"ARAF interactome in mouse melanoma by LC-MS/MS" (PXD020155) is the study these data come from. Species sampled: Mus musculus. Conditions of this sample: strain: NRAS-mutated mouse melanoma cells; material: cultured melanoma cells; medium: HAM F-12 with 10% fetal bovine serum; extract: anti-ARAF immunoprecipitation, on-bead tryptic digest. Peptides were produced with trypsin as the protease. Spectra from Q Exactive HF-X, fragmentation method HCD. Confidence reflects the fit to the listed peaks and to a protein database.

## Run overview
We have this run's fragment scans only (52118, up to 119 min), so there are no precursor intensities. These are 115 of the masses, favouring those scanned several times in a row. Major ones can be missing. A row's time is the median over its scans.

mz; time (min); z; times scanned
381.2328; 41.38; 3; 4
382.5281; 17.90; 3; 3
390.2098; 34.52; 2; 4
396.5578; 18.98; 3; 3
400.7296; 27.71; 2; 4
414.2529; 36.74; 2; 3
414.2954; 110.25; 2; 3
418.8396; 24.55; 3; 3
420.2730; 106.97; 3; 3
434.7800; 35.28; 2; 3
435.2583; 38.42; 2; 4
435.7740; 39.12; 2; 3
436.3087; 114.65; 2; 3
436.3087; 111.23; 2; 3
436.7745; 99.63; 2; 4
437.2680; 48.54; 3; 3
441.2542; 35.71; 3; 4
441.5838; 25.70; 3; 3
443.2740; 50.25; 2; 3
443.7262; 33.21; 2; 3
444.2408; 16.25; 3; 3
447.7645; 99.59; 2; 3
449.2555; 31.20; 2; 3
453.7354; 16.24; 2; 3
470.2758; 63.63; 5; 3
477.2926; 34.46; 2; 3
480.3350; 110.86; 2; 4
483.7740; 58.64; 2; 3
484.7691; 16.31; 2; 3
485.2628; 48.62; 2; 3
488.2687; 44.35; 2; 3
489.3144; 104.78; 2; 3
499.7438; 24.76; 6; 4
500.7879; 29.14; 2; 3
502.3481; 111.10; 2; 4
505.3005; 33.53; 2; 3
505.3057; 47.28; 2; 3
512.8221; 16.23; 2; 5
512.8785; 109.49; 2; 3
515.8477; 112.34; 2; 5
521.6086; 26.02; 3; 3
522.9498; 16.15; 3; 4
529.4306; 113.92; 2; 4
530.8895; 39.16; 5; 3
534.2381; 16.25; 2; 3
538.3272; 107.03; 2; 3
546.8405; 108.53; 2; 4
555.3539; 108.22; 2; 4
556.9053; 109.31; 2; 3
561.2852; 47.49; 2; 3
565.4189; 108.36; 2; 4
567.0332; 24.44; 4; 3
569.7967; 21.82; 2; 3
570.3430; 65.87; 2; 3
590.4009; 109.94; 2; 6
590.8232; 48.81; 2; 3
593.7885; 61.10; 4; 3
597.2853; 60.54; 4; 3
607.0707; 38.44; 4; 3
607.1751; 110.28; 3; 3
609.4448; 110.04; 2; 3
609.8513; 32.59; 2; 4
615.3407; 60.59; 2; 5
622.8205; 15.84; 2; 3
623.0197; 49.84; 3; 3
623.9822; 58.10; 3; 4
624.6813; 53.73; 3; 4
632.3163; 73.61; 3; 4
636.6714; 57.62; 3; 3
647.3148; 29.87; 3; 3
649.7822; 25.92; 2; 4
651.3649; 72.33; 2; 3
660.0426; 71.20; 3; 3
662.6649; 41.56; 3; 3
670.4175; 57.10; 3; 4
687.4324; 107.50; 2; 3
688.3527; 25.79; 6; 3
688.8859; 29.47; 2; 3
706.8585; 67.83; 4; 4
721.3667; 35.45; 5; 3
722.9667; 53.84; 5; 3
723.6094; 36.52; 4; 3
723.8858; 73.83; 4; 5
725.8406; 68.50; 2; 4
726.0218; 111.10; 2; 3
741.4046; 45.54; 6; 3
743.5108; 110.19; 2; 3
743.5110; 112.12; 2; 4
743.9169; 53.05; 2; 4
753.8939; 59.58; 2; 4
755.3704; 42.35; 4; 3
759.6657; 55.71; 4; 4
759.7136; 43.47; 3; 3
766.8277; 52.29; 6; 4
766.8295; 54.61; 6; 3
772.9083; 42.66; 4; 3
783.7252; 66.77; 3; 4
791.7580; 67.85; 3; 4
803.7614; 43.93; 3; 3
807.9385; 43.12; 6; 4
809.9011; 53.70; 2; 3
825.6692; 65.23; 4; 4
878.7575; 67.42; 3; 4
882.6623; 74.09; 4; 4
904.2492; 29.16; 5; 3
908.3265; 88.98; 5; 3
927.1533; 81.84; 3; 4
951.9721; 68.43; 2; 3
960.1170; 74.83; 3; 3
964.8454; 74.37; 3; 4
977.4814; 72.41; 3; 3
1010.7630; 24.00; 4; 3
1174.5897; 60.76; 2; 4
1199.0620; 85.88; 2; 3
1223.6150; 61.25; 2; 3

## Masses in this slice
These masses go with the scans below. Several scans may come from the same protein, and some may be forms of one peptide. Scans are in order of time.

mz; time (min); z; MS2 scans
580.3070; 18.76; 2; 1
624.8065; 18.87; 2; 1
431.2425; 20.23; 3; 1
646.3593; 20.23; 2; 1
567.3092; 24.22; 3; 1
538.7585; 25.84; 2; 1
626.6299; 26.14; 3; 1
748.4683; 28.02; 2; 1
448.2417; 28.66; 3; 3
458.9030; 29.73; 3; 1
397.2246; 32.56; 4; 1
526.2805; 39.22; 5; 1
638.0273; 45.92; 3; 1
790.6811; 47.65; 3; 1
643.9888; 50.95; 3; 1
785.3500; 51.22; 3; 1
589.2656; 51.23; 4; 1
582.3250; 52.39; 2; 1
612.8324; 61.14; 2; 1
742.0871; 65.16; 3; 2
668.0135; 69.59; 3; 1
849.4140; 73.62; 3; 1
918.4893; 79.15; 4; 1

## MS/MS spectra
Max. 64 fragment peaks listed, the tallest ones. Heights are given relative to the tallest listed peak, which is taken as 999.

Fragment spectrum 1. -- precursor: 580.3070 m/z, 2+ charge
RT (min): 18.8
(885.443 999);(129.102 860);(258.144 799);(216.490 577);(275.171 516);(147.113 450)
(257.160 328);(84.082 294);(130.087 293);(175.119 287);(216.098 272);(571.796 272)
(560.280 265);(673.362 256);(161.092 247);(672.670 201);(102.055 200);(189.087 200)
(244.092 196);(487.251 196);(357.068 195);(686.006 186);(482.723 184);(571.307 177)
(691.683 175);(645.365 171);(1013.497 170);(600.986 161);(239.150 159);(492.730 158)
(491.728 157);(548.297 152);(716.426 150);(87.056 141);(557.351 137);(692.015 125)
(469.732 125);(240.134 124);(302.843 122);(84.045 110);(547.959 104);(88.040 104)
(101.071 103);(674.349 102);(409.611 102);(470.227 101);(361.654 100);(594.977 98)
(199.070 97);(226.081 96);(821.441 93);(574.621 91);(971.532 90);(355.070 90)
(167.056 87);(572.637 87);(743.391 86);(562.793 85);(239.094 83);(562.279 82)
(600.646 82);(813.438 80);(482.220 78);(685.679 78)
Top hit: TSNTRIPDQK
Est. probability: 0.99
From: R3H domain containing 1 (R3hdm1, E9Q9Q2)
Explained peaks: 84.045 (imm. Q-17), 84.082 (imm. K-17), 87.056 (imm. N), 88.040 (imm. D), 101.071 (imm. Q), 129.102 (y1-18), 130.087 (y1-17), 147.113 (y1), 161.092 (a2), 189.087 (b2), 257.160 (y2-18), 258.144 (y2-17), 275.171 (y2), 470.227 (y4-17), 487.251 (y4), 560.280 (b5), 571.307 (p-18^2), 571.796 (p-17^2), 645.365 (a6), 673.362 (b6), 885.443 (b8), 971.532 (y8), 1013.497 (b9)

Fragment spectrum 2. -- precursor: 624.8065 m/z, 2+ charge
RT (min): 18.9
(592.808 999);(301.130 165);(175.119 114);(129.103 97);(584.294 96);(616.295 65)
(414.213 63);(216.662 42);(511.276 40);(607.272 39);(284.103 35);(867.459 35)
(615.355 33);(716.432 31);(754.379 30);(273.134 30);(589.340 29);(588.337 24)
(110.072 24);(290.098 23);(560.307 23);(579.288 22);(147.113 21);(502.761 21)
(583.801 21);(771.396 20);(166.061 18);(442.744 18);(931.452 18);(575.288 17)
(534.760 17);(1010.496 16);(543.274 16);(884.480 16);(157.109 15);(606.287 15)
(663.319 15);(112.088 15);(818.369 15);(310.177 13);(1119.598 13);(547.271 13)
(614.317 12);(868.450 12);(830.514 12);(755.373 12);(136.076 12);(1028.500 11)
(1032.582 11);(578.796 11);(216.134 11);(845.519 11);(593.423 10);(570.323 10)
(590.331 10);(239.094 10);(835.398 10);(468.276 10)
Top hit: YHLGM[Oxidation]YHRR
Est. probability: 0.99
From: 2-oxoglutarate dehydrogenase complex component E1 (Ogdh, Q60597)
Explained peaks: 110.072 (imm. H), 112.088 (imm. R-17), 136.076 (imm. Y), 157.109 (y1-18), 175.119 (y1), 273.134 (a2), 301.130 (b2), 414.213 (b3), 468.276 (y3), 511.276 (y8-64^2), 534.760 (y8-17^2), 543.274 (y8^2), 592.808 (p-64^2), 614.317 (y4-17), 616.295 (p-17^2), 771.396 (y6-64), 818.369 (y6-17), 835.398 (y6), 884.480 (y7-64), 931.452 (y7-17), 1010.496 (b8-64)

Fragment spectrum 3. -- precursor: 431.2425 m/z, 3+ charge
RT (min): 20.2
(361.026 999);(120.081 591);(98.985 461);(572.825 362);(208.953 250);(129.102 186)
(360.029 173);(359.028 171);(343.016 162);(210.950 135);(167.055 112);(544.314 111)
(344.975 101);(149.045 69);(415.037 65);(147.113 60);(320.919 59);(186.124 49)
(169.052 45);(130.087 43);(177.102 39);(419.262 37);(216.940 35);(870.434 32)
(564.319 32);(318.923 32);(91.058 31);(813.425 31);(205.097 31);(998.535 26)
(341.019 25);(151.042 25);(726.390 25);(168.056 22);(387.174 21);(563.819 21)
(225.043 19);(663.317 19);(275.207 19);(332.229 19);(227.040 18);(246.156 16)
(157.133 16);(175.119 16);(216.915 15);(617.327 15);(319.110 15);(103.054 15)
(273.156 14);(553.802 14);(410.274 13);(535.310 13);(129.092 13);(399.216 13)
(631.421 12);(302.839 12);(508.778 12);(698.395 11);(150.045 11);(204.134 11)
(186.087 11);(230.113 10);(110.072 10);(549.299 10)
Top hit: FGGSRTGPLSGKK
Est. probability: 0.99
From: Probable ATP-dependent RNA helicase DDX5 (Ddx5, Q61656)
Explained peaks: 120.081 (imm. F), 129.102 (y1-18), 130.087 (y1-17), 147.113 (y1), 177.102 (a2), 205.097 (b2), 273.156 (internal SGK), 275.207 (y2), 332.229 (y3), 419.262 (y4), 535.310 (y11-18^2), 544.314 (y11^2), 563.819 (y12-18^2), 572.825 (y12^2), 663.317 (b7)

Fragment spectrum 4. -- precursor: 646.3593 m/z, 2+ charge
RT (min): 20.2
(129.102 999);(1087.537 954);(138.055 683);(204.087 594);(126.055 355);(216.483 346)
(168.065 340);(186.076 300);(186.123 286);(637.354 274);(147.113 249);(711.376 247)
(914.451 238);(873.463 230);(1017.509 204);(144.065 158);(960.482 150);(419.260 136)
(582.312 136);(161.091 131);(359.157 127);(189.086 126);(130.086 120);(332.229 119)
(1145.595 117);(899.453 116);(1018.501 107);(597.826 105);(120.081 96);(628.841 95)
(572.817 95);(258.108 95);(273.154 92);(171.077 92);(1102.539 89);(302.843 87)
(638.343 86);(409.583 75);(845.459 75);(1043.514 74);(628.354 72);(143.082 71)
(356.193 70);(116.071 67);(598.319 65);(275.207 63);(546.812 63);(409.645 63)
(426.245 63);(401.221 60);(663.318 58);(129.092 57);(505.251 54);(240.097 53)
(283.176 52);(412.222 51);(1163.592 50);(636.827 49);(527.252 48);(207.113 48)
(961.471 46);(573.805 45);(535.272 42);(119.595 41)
Same neutral mass as scan 3, at another charge and at about the same time. Recurring here: that scan's b7, y1, y2, y3, y4 and y12^2.
Top hit: FGGSRTGPLSGKK
Est. probability: 0.99
From: Probable ATP-dependent RNA helicase DDX5 (Ddx5, Q61656)
Explained peaks: 120.081 (imm. F), 129.102 (y1-18), 130.086 (y1-17), 147.113 (y1), 275.207 (y2), 332.229 (y3), 419.260 (y4), 505.251 (b5), 572.817 (y12^2), 637.354 (p-18^2), 663.318 (b7), 845.459 (a9), 873.463 (b9), 960.482 (b10), 1017.509 (b11), 1145.595 (b12)

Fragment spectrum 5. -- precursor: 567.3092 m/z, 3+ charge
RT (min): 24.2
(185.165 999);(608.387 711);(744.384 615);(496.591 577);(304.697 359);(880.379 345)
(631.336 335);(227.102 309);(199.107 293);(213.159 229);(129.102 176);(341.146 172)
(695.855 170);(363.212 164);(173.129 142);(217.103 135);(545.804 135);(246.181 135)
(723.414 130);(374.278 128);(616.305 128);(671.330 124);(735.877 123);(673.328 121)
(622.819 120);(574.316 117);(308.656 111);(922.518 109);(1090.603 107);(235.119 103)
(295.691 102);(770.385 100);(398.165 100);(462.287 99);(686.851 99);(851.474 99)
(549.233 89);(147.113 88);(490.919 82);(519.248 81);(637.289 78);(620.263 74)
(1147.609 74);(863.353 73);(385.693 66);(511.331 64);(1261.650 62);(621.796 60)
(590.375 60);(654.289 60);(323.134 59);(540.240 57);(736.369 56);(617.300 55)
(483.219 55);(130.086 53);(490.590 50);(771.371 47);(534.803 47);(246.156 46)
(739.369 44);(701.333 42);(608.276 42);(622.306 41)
Top hit: VIPENGPAAQDPHKVK
Est. probability: 0.99
From: 2-oxoglutarate dehydrogenase complex component E1 (Ogdh, Q60597)
Explained peaks: 129.102 (y1-18), 130.086 (y1-17), 147.113 (y1), 185.165 (a2), 199.107 (internal PE-28), 213.159 (b2), 227.102 (internal PE), 235.119 (internal PH), 246.181 (y2), 304.697 (y5^2), 323.134 (internal PEN-18), 341.146 (internal PEN), 363.212 (internal PHK), 374.278 (y3), 398.165 (internal PENG), 483.219 (internal PAAQD), 496.591 (y14^3), 511.331 (y4), 545.804 (y10^2), 574.316 (y11^2), 608.387 (y5), 622.819 (y12-17^2), 631.336 (y12^2), 686.851 (y13-18^2), 695.855 (y13^2), 723.414 (y6), 735.877 (y14-17^2), 744.384 (y14^2), 851.474 (y7), 922.518 (y8), 1090.603 (y10)

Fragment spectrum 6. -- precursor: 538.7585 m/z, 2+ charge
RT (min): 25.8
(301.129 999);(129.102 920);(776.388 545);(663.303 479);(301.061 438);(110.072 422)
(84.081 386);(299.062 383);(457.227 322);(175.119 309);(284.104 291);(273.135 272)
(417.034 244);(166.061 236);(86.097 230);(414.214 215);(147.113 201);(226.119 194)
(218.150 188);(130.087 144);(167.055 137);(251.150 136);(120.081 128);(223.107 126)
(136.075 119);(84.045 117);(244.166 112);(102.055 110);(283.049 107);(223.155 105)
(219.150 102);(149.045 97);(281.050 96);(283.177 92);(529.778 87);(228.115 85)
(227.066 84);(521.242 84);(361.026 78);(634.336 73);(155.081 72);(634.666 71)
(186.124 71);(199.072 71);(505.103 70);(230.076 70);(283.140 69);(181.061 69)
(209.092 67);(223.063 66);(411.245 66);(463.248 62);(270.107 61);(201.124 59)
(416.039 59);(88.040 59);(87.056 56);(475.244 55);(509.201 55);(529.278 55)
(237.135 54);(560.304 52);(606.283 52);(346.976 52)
Relative to scan 2, this peptide measures about 172.10 Da lighter. Recurring here: that scan's b2, b3 and y1. Moved by the same mass, divided by the ion's charge: that scan's y6 to 663.303 (y5 here), y8^2 to 457.227 (y7^2 here).
Top hit: YHLGMYHR
Est. probability: 0.99
From: 2-oxoglutarate dehydrogenase complex component E1 (Ogdh, Q60597)
Explained peaks: 86.097 (imm. L/I), 110.072 (imm. H), 136.075 (imm. Y), 175.119 (y1), 273.135 (a2), 301.129 (b2), 414.214 (b3), 457.227 (y7^2), 475.244 (y3), 606.283 (y4), 663.303 (y5), 776.388 (y6)

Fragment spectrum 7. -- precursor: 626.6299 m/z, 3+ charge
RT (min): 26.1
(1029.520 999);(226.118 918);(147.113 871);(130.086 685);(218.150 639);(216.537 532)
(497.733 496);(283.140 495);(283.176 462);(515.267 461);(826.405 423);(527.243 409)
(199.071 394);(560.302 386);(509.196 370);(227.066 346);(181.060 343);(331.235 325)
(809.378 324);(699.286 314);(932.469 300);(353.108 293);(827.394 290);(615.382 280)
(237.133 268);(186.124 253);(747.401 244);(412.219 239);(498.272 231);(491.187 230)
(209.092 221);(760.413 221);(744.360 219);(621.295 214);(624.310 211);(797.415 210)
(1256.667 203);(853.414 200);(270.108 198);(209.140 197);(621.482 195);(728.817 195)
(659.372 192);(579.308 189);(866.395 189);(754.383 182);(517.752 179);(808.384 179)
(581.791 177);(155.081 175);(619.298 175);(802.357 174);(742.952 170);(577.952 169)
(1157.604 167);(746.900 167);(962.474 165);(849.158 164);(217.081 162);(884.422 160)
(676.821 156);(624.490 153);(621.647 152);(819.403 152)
Top hit: FNEHIKDDRGEDFQK
Est. probability: 0.90
From: R3H domain containing 1 (R3hdm1, E9Q9Q2)
Explained peaks: 130.086 (y1-17), 147.113 (y1), 497.733 (y8^2), 619.298 (y10^2), 728.817 (b12^2), 744.360 (y12^2), 802.357 (b13^2), 866.395 (b14^2), 884.422 (b7)

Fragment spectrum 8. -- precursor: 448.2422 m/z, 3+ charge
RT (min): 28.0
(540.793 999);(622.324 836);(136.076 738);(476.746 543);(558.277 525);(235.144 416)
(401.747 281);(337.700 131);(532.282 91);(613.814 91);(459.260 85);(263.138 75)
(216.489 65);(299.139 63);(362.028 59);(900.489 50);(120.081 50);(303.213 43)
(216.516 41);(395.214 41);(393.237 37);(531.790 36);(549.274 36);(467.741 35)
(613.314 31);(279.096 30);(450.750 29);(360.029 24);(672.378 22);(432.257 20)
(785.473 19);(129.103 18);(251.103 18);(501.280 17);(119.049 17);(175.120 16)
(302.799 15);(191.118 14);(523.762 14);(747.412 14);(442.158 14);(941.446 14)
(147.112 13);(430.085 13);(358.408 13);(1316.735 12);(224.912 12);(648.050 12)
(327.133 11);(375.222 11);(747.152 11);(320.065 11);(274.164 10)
Top hit: VYYDLTRERK
Est. probability: 0.99
From: 2-oxoglutarate dehydrogenase complex component E1 (Ogdh, Q60597)
Explained peaks: 129.103 (y1-18), 136.076 (imm. Y), 147.112 (y1), 235.144 (a2), 251.103 (internal YD-28), 263.138 (b2), 279.096 (internal YD), 299.139 (internal YY-28), 303.213 (y2), 327.133 (internal YY), 393.237 (y6-17^2), 401.747 (y6^2), 432.257 (y3), 442.158 (internal YYD), 450.750 (y7-17^2), 459.260 (y7^2), 531.790 (y8-18^2), 532.282 (y8-17^2), 540.793 (y8^2), 613.314 (y9-18^2), 613.814 (y9-17^2), 622.324 (y9^2), 672.378 (y5-17), 900.489 (y7-17)

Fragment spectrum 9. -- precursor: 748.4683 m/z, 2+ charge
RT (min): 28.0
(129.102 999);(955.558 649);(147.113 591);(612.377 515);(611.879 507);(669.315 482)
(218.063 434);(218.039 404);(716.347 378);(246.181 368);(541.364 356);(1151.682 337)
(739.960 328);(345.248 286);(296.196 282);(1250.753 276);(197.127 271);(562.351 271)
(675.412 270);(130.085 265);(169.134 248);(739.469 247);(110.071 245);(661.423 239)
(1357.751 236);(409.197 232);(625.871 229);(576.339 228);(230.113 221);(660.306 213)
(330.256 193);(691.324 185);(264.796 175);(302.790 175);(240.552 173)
Top hit: ASAILRSQKPVVVK
Est. probability: 0.90
From: Large ribosomal subunit protein eL28 (Rpl28, P41105)
Explained peaks: 129.102 (y1-18), 130.085 (y1-17), 147.113 (y1), 169.134 (internal PV-28), 197.127 (internal PV), 230.113 (b3), 246.181 (y2), 296.196 (internal PVV), 345.248 (y3), 541.364 (y5), 576.339 (b11^2), 612.377 (b6), 625.871 (b12^2), 675.412 (b13^2), 739.469 (p-18^2), 739.960 (p-17^2), 955.558 (b9), 1151.682 (b11), 1250.753 (b12)

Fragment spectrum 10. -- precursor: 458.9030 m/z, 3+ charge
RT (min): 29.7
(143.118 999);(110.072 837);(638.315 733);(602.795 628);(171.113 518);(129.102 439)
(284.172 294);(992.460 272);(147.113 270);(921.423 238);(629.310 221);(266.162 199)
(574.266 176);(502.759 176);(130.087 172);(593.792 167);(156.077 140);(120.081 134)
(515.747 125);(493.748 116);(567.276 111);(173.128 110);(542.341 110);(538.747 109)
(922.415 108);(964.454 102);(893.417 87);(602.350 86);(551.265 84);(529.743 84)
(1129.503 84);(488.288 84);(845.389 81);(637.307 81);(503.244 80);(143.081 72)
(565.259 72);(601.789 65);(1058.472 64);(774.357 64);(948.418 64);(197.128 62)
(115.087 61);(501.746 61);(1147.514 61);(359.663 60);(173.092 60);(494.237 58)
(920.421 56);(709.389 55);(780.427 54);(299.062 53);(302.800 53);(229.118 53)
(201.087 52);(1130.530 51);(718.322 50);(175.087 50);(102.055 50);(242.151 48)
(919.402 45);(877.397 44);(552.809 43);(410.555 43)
Top hit: VAAEW[Oxidation]RNTFHK
Est. probability: 0.70
From: 2-oxoglutarate dehydrogenase complex component E1 (Ogdh, Q60597), if the peptide is right
Explained peaks: 102.055 (imm. E), 110.072 (imm. H), 115.087 (internal AA-28), 120.081 (imm. F), 129.102 (y1-18), 130.087 (y1-17), 143.081 (internal AA), 143.118 (a2), 147.113 (y1), 171.113 (b2), 173.092 (internal AE-28), 201.087 (internal AE), 242.151 (b3), 266.162 (y2-18), 284.172 (y2), 493.748 (y7-18^2), 494.237 (y7-17^2), 502.759 (y7^2), 567.276 (y8^2), 593.792 (y9-18^2), 602.795 (y9^2), 629.310 (y5-17), 638.315 (y10^2)

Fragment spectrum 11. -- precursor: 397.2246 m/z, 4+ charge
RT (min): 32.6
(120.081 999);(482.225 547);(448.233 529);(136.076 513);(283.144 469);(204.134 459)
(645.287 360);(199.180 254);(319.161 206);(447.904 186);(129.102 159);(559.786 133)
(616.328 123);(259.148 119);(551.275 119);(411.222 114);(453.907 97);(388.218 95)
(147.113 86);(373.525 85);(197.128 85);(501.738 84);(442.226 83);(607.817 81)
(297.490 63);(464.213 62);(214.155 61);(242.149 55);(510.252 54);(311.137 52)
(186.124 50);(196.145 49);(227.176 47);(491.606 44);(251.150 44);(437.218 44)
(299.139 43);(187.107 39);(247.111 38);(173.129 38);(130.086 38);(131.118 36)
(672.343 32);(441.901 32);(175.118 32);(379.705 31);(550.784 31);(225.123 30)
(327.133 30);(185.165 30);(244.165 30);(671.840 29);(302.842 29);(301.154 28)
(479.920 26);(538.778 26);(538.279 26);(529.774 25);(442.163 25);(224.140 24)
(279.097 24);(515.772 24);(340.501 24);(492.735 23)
Top hit: LLQLVEDRGSGRSR
Est. probability: 0.99
From: Probable ATP-dependent RNA helicase DDX5 (Ddx5, Q61656)
Explained peaks: 175.118 (y1), 199.180 (a2), 227.176 (b2), 259.148 (y7^3), 297.490 (y8^3), 340.501 (y9^3), 373.525 (y10^3), 379.705 (y7-17^2), 388.218 (y7^2), 411.222 (y11^3), 437.218 (y8-17^2), 453.907 (y12^3), 491.606 (y13^3), 501.738 (y9-17^2), 510.252 (y9^2), 550.784 (y10-18^2), 551.275 (y10-17^2), 559.786 (y10^2), 607.817 (y11-17^2), 616.328 (y11^2), 671.840 (y12-17^2), 672.343 (y12-17^2 iso1)

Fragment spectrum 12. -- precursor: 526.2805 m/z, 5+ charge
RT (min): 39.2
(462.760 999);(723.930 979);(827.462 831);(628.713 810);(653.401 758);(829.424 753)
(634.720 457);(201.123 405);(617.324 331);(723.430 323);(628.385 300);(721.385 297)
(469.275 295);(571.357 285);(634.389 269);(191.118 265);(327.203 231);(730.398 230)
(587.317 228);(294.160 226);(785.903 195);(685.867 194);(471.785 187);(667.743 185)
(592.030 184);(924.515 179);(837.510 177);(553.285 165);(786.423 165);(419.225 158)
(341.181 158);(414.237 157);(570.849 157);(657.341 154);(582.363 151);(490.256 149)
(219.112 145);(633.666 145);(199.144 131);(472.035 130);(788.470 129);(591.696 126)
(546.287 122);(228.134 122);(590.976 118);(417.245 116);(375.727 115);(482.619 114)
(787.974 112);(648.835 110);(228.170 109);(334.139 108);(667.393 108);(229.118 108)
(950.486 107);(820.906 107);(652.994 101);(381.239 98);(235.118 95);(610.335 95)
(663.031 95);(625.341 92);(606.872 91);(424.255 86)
Top hit: TTIDRAKPVWYAGRDPAAAPATGNK
Est. probability: 0.90
From: 2-oxoglutarate dehydrogenase complex component E1 (Ogdh, Q60597)
Explained peaks: 294.160 (b5^2), 419.225 (y4), 490.256 (y5), 587.317 (b5), 633.666 (b17^3), 648.835 (y14^2), 657.341 (b18^3), 721.385 (b13-18^2), 730.398 (b13^2)

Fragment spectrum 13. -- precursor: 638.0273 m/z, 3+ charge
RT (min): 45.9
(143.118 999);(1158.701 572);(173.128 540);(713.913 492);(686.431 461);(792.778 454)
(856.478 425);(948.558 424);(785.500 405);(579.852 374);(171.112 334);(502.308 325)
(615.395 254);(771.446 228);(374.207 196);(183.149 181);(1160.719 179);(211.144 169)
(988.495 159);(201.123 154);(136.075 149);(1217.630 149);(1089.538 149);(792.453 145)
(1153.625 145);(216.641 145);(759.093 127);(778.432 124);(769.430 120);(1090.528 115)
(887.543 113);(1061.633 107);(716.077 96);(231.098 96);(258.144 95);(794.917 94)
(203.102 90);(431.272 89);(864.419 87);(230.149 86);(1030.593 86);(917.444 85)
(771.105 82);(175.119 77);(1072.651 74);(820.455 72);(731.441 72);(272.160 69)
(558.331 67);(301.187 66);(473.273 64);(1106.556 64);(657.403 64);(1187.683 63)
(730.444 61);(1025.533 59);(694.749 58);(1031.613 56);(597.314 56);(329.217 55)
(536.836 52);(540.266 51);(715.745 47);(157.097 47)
Top hit: TVGVEPAADGKGVVVVMKR
Est. probability: 0.90
From: Large ribosomal subunit protein eL28 (Rpl28, P41105)
Explained peaks: 173.128 (a2), 175.119 (y1), 201.123 (b2), 230.149 (a3), 258.144 (b3), 536.836 (y10^2), 713.913 (y14^2), 769.430 (y15-18^2), 778.432 (y15^2), 856.478 (y17^2), 887.543 (y8), 1025.533 (b11), 1072.651 (y10), 1187.683 (y11)

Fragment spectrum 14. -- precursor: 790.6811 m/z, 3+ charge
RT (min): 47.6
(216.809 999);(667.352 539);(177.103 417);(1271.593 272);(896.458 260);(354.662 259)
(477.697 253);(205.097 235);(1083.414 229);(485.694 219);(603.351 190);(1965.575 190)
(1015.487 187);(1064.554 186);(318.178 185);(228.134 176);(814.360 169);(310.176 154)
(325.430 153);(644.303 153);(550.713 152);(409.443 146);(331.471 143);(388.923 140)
Top hit: RNGHNEMDEPM[Oxidation]FTQPLM[Oxidation]YK
Est. probability: 0.85
From: 2-oxoglutarate dehydrogenase complex component E1 (Ogdh, Q60597)
Explained peaks: 310.176 (y2), 354.662 (b6^2), 477.697 (b8^2), 603.351 (y5-64), 644.303 (y10^2), 667.352 (y5), 896.458 (y7), 1083.414 (b9)

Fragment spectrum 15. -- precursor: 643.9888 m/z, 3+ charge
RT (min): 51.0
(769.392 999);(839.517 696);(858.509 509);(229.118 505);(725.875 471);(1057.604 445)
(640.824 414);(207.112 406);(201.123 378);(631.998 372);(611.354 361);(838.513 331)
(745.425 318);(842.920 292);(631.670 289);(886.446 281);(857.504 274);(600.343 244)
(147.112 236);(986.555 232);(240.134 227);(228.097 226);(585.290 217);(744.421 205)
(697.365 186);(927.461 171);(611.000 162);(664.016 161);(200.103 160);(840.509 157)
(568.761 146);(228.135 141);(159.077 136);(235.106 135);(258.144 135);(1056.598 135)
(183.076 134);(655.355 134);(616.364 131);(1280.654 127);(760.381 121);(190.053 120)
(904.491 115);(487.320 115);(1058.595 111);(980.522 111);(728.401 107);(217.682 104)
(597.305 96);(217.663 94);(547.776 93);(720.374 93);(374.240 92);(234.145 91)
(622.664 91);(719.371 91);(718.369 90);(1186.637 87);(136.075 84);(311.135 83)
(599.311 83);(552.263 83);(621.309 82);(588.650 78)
Top hit: ASSFSGISVLTRGDSSGSSK
Est. probability: 0.99
From: R3H domain containing 1 (R3hdm1, E9Q9Q2)
Explained peaks: 147.112 (y1), 159.077 (b2), 228.097 (b3-18), 234.145 (y2), 240.134 (internal SGI-18), 258.144 (internal SGI), 547.776 (y11^2), 552.263 (y6), 597.305 (y12^2), 640.824 (y13^2), 697.365 (y14^2), 725.875 (y15^2), 760.381 (y16-18^2), 769.392 (y16^2), 842.920 (y17^2), 886.446 (y18^2), 1280.654 (y13)

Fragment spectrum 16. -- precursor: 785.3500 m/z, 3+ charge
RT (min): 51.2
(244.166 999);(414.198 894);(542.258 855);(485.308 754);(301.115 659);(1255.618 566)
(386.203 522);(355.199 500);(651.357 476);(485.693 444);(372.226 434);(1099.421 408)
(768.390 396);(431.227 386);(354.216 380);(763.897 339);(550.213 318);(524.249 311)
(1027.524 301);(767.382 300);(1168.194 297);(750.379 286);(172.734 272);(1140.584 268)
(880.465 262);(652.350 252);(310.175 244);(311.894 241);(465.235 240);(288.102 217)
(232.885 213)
Compared with scan 14, this peptide measures about 15.99 Da lighter. The peaks in common include scan 14's y2. Shifted by that mass: that scan's y5 to 651.357, y7 to 880.465.
Top hit: RNGHNEM[Oxidation]DEPMFTQPLMYK
Est. probability: 0.90
From: 2-oxoglutarate dehydrogenase complex component E1 (Ogdh, Q60597)
Explained peaks: 310.175 (y2), 465.235 (b4), 485.693 (b8^2), 550.213 (b9^2), 651.357 (y5), 880.465 (y7), 1027.524 (y8), 1099.421 (b9), 1255.618 (y10)

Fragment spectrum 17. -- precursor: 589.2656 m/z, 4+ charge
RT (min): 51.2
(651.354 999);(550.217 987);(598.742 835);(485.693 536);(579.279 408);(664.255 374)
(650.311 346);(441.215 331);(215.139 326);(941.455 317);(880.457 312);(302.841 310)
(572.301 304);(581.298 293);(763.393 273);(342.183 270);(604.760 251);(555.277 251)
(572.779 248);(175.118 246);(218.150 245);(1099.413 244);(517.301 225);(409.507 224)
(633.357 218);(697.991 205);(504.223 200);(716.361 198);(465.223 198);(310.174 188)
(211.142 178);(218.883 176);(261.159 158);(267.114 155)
The same neutral mass as scan 16, in a different charge state and at about the same time. The peaks in common include scan 16's b4, b8^2, b9, b9^2, y2, y5 and y7.
Top hit: RNGHNEM[Oxidation]DEPMFTQPLMYK
Est. probability: 0.99
From: 2-oxoglutarate dehydrogenase complex component E1 (Ogdh, Q60597)
Explained peaks: 211.142 (internal PL), 310.174 (y2), 342.183 (internal PLM), 441.215 (y3), 465.223 (b4), 485.693 (b8^2), 550.217 (b9^2), 579.279 (b5), 598.742 (b10^2), 651.354 (y5), 664.255 (b11^2), 880.457 (y7), 1099.413 (b9)

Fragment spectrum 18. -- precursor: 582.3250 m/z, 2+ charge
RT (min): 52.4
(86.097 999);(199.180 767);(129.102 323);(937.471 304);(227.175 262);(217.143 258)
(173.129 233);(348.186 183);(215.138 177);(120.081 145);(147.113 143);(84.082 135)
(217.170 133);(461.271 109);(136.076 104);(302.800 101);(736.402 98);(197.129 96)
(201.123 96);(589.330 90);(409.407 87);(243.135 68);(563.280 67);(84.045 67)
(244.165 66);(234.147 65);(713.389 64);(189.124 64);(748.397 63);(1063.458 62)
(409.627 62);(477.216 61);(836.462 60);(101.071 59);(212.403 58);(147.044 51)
Top hit: LLSNFQINSK
Est. probability: 0.99
From: Protein FAM83D (Fam83d, Q9D7I8)
Explained peaks: 84.045 (imm. Q-17), 84.082 (imm. K-17), 86.097 (imm. L/I), 101.071 (imm. Q), 120.081 (imm. F), 129.102 (y1-18), 147.113 (y1), 173.129 (internal LS-28), 199.180 (a2), 201.123 (internal LS), 227.175 (b2), 234.147 (y2), 348.186 (y3), 461.271 (y4), 589.330 (y5), 736.402 (y6), 937.471 (y8)

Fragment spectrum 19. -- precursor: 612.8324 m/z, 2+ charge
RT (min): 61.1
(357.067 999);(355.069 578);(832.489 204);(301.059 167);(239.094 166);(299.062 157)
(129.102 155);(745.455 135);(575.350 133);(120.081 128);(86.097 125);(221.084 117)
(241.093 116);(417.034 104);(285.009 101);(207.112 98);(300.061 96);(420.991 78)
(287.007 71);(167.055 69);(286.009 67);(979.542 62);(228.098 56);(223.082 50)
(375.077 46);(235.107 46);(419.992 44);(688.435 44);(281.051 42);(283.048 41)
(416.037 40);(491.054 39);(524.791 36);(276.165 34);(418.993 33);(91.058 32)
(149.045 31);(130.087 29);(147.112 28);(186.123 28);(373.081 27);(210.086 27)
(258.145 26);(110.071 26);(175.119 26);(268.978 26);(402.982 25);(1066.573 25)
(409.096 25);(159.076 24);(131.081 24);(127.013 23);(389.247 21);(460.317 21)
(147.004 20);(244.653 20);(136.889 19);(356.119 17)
Top hit: ASSFSGISVLTR
Est. probability: 0.99
From: R3H domain containing 1 (R3hdm1, E9Q9Q2)
Explained peaks: 86.097 (imm. L/I), 120.081 (imm. F), 131.081 (a2), 159.076 (b2), 175.119 (y1), 228.098 (b3-18), 258.145 (internal SGI), 276.165 (y2), 389.247 (y3), 524.791 (y10-18^2), 575.350 (y5), 688.435 (y6), 745.455 (y7), 832.489 (y8), 979.542 (y9), 1066.573 (y10)

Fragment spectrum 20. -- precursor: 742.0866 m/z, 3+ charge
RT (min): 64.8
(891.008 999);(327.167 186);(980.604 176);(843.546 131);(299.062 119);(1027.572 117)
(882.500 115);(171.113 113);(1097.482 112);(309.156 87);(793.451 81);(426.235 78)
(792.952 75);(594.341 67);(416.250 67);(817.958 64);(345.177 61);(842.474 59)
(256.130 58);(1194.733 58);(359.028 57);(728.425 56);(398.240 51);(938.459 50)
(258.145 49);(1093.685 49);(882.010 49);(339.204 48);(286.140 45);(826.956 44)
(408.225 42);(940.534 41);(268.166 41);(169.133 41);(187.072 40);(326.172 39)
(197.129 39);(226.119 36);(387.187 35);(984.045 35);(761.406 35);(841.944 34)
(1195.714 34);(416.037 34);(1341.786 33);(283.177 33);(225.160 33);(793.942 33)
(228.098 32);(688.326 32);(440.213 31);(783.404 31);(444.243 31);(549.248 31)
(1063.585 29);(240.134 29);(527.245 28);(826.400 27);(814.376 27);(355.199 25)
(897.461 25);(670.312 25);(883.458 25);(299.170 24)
Top hit: VASSVPVENFTIHGGLSRILK
Est. probability: 0.99
From: 2-oxoglutarate dehydrogenase complex component E1 (Ogdh, Q60597)
Explained peaks: 169.133 (internal VP-28), 171.113 (b2), 197.129 (internal VP), 240.134 (b3-18), 258.145 (b3), 326.172 (internal PVE), 327.167 (b4-18), 345.177 (b4), 416.250 (a5), 426.235 (b5-18), 440.213 (internal PVEN), 444.243 (b5), 688.326 (internal PVENFT), 728.425 (y13^2), 792.952 (y14^2), 793.451 (y14^2 iso1), 842.474 (y15^2), 843.546 (y8), 882.010 (y16-18^2), 882.500 (y16-17^2), 883.458 (b9), 891.008 (y16^2), 940.534 (y17^2), 980.604 (y9), 984.045 (y18^2), 1027.572 (y19^2), 1093.685 (y10), 1194.733 (y11), 1341.786 (y12)

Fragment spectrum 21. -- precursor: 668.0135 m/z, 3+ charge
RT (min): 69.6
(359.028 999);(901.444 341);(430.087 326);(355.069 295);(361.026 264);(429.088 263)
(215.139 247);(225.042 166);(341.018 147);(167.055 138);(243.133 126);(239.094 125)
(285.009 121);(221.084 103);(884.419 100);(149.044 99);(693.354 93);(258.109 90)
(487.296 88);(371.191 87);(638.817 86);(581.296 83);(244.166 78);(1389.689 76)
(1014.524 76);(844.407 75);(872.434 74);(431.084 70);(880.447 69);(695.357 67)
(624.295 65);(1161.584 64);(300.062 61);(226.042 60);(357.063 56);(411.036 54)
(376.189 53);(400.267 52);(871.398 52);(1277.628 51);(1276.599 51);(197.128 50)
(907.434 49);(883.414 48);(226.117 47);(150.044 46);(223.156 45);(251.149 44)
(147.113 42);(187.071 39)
Top hit: LEQEILDFIGNNESPRK
Est. probability: 0.99
From: R3H domain containing 1 (R3hdm1, E9Q9Q2)
Explained peaks: 147.113 (y1), 215.139 (a2), 243.133 (b2), 371.191 (b3), 400.267 (y3), 487.296 (y4), 581.296 (y10^2), 638.817 (y11^2), 695.357 (y12^2), 880.447 (y15^2), 884.419 (y8-17), 901.444 (y8), 1014.524 (y9), 1161.584 (y10), 1389.689 (y12)

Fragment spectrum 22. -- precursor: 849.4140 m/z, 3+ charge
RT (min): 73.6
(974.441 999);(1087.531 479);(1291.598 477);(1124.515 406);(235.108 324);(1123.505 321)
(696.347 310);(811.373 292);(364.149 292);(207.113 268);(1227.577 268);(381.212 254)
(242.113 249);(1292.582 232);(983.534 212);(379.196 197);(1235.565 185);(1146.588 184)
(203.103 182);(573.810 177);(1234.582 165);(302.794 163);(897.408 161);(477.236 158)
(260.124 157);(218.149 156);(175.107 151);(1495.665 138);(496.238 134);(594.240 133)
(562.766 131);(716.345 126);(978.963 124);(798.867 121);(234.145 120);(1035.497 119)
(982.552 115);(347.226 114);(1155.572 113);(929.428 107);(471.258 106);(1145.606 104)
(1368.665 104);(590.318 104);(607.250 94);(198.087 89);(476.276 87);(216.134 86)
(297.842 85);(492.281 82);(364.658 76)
Top hit: YAELLVSQGVVNQPEYEEEISK with a sodium ion in place of a proton (+21.982 Da) (unlocalised)
Est. probability: 0.40
From: 2-oxoglutarate dehydrogenase complex component E1 (Ogdh, Q60597), if the peptide is right
Explained peaks: 207.113 (a2), 216.134 (y2-18), 234.145 (y2), 235.108 (b2), 347.226 (y3), 364.149 (b3), 476.276 (y4), 477.236 (b4), 590.318 (b5), 716.345 (y6-18), 897.408 (y7), 929.428 (y16^2), 978.963 (y17^2), 1035.497 (y18^2)

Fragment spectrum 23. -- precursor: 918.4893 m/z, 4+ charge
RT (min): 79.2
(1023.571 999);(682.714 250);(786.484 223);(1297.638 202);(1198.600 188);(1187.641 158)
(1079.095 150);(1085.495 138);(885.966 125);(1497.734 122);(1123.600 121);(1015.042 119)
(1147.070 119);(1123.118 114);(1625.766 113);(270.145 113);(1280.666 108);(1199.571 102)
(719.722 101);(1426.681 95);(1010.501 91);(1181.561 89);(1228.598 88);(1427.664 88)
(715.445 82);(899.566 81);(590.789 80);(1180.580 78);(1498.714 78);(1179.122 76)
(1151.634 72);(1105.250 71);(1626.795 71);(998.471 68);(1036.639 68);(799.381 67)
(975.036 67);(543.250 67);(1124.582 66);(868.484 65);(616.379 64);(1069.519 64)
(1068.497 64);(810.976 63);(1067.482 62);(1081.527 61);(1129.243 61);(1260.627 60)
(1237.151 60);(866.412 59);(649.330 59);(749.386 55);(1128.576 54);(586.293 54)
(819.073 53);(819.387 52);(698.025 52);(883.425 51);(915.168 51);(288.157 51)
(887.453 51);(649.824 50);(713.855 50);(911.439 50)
Top hit: SSLATMAHAQSLVEAQPNVDKLVEDHLAVQSLIR
Est. probability: 0.99
From: 2-oxoglutarate dehydrogenase complex component E1 (Ogdh, Q60597)
Explained peaks: 270.145 (b3-18), 288.157 (b3), 543.250 (b11^2), 590.789 (b12-18^2), 616.379 (y5), 649.330 (b13^2), 682.714 (y18^3), 713.855 (b14^2), 715.445 (y6), 749.386 (b15^2), 786.484 (y7), 799.381 (b8), 810.976 (y14^2), 868.484 (y15^2), 899.566 (y8), 975.036 (y17^2), 998.471 (b10), 1015.042 (y18-17^2), 1023.571 (y18^2), 1036.639 (y9), 1067.482 (b11-18), 1068.497 (b11-17), 1079.095 (y19-17^2), 1081.527 (b21-17^2), 1085.495 (b11), 1123.118 (y20^2), 1128.576 (b32^3), 1151.634 (y10), 1179.122 (y21-17^2), 1180.580 (b12-18), 1181.561 (b12-17), 1187.641 (y21^2), 1198.600 (b12), 1237.151 (y22^2), 1260.627 (b24^2), 1297.638 (b13), 1426.681 (b14), 1497.734 (b15), 1625.766 (b16), 1626.795 (b31-18^2)

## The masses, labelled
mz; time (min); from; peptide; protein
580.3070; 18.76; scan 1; TSNTRIPDQK; R3hdm1
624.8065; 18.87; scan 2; YHLGM[Oxidation]YHRR; Ogdh
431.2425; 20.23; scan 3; FGGSRTGPLSGKK; Ddx5
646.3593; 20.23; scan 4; FGGSRTGPLSGKK; Ddx5
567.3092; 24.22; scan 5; VIPENGPAAQDPHKVK; Ogdh
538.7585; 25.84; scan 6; YHLGMYHR; Ogdh
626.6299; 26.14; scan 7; FNEHIKDDRGEDFQK; R3hdm1
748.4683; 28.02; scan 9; ASAILRSQKPVVVK; Rpl28
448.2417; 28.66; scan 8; VYYDLTRERK; Ogdh
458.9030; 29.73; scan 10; VAAEW[Oxidation]RNTFHK (uncertain); Ogdh, if the peptide is right
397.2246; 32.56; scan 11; LLQLVEDRGSGRSR; Ddx5
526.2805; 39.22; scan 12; TTIDRAKPVWYAGRDPAAAPATGNK; Ogdh
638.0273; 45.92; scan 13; TVGVEPAADGKGVVVVMKR; Rpl28
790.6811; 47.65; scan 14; RNGHNEMDEPM[Oxidation]FTQPLM[Oxidation]YK; Ogdh
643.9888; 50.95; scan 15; ASSFSGISVLTRGDSSGSSK; R3hdm1
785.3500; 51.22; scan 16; RNGHNEM[Oxidation]DEPMFTQPLMYK; Ogdh
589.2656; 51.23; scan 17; RNGHNEM[Oxidation]DEPMFTQPLMYK; Ogdh
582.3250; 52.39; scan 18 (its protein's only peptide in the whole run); LLSNFQINSK; Fam83d (rests on one peptide)
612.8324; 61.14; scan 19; ASSFSGISVLTR; R3hdm1
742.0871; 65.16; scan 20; VASSVPVENFTIHGGLSRILK; Ogdh
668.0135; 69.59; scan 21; LEQEILDFIGNNESPRK; R3hdm1
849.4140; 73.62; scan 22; YAELLVSQGVVNQPEYEEEISK with a sodium ion in place of a proton (+21.982 Da); the site is not settled (only a guess); Ogdh, if the peptide is right
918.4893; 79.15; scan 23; SSLATMAHAQSLVEAQPNVDKLVEDHLAVQSLIR; Ogdh

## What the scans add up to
- Scans 1, 7, 15, 19 and 21: 5 peptides of R3H domain containing 1 (R3hdm1, E9Q9Q2). These scans cover residues 174-190, 228-252 and 379-398 of its 1135 residues.
- Scans 2, 5, 6, 8, 12, 14, 16, 17, 20 and 23: 8 peptides of 2-oxoglutarate dehydrogenase complex component E1 (Ogdh, Q60597). These scans cover residues 102-135, 349-357, 510-528, 620-640, 884-899, 908-917 and 975-999 of its 1023 residues. Scans 10 and 22 may belong here too.
- Scans 3, 4 and 11: 2 peptides of Probable ATP-dependent RNA helicase DDX5 (Ddx5, Q61656). These scans cover residues 21-33 and 471-484 of its 614 residues.
- Scans 9 and 13: 2 peptides of Large ribosomal subunit protein eL28 (Rpl28, P41105). These scans cover residues 48-66 and 114-127 of its 137 residues.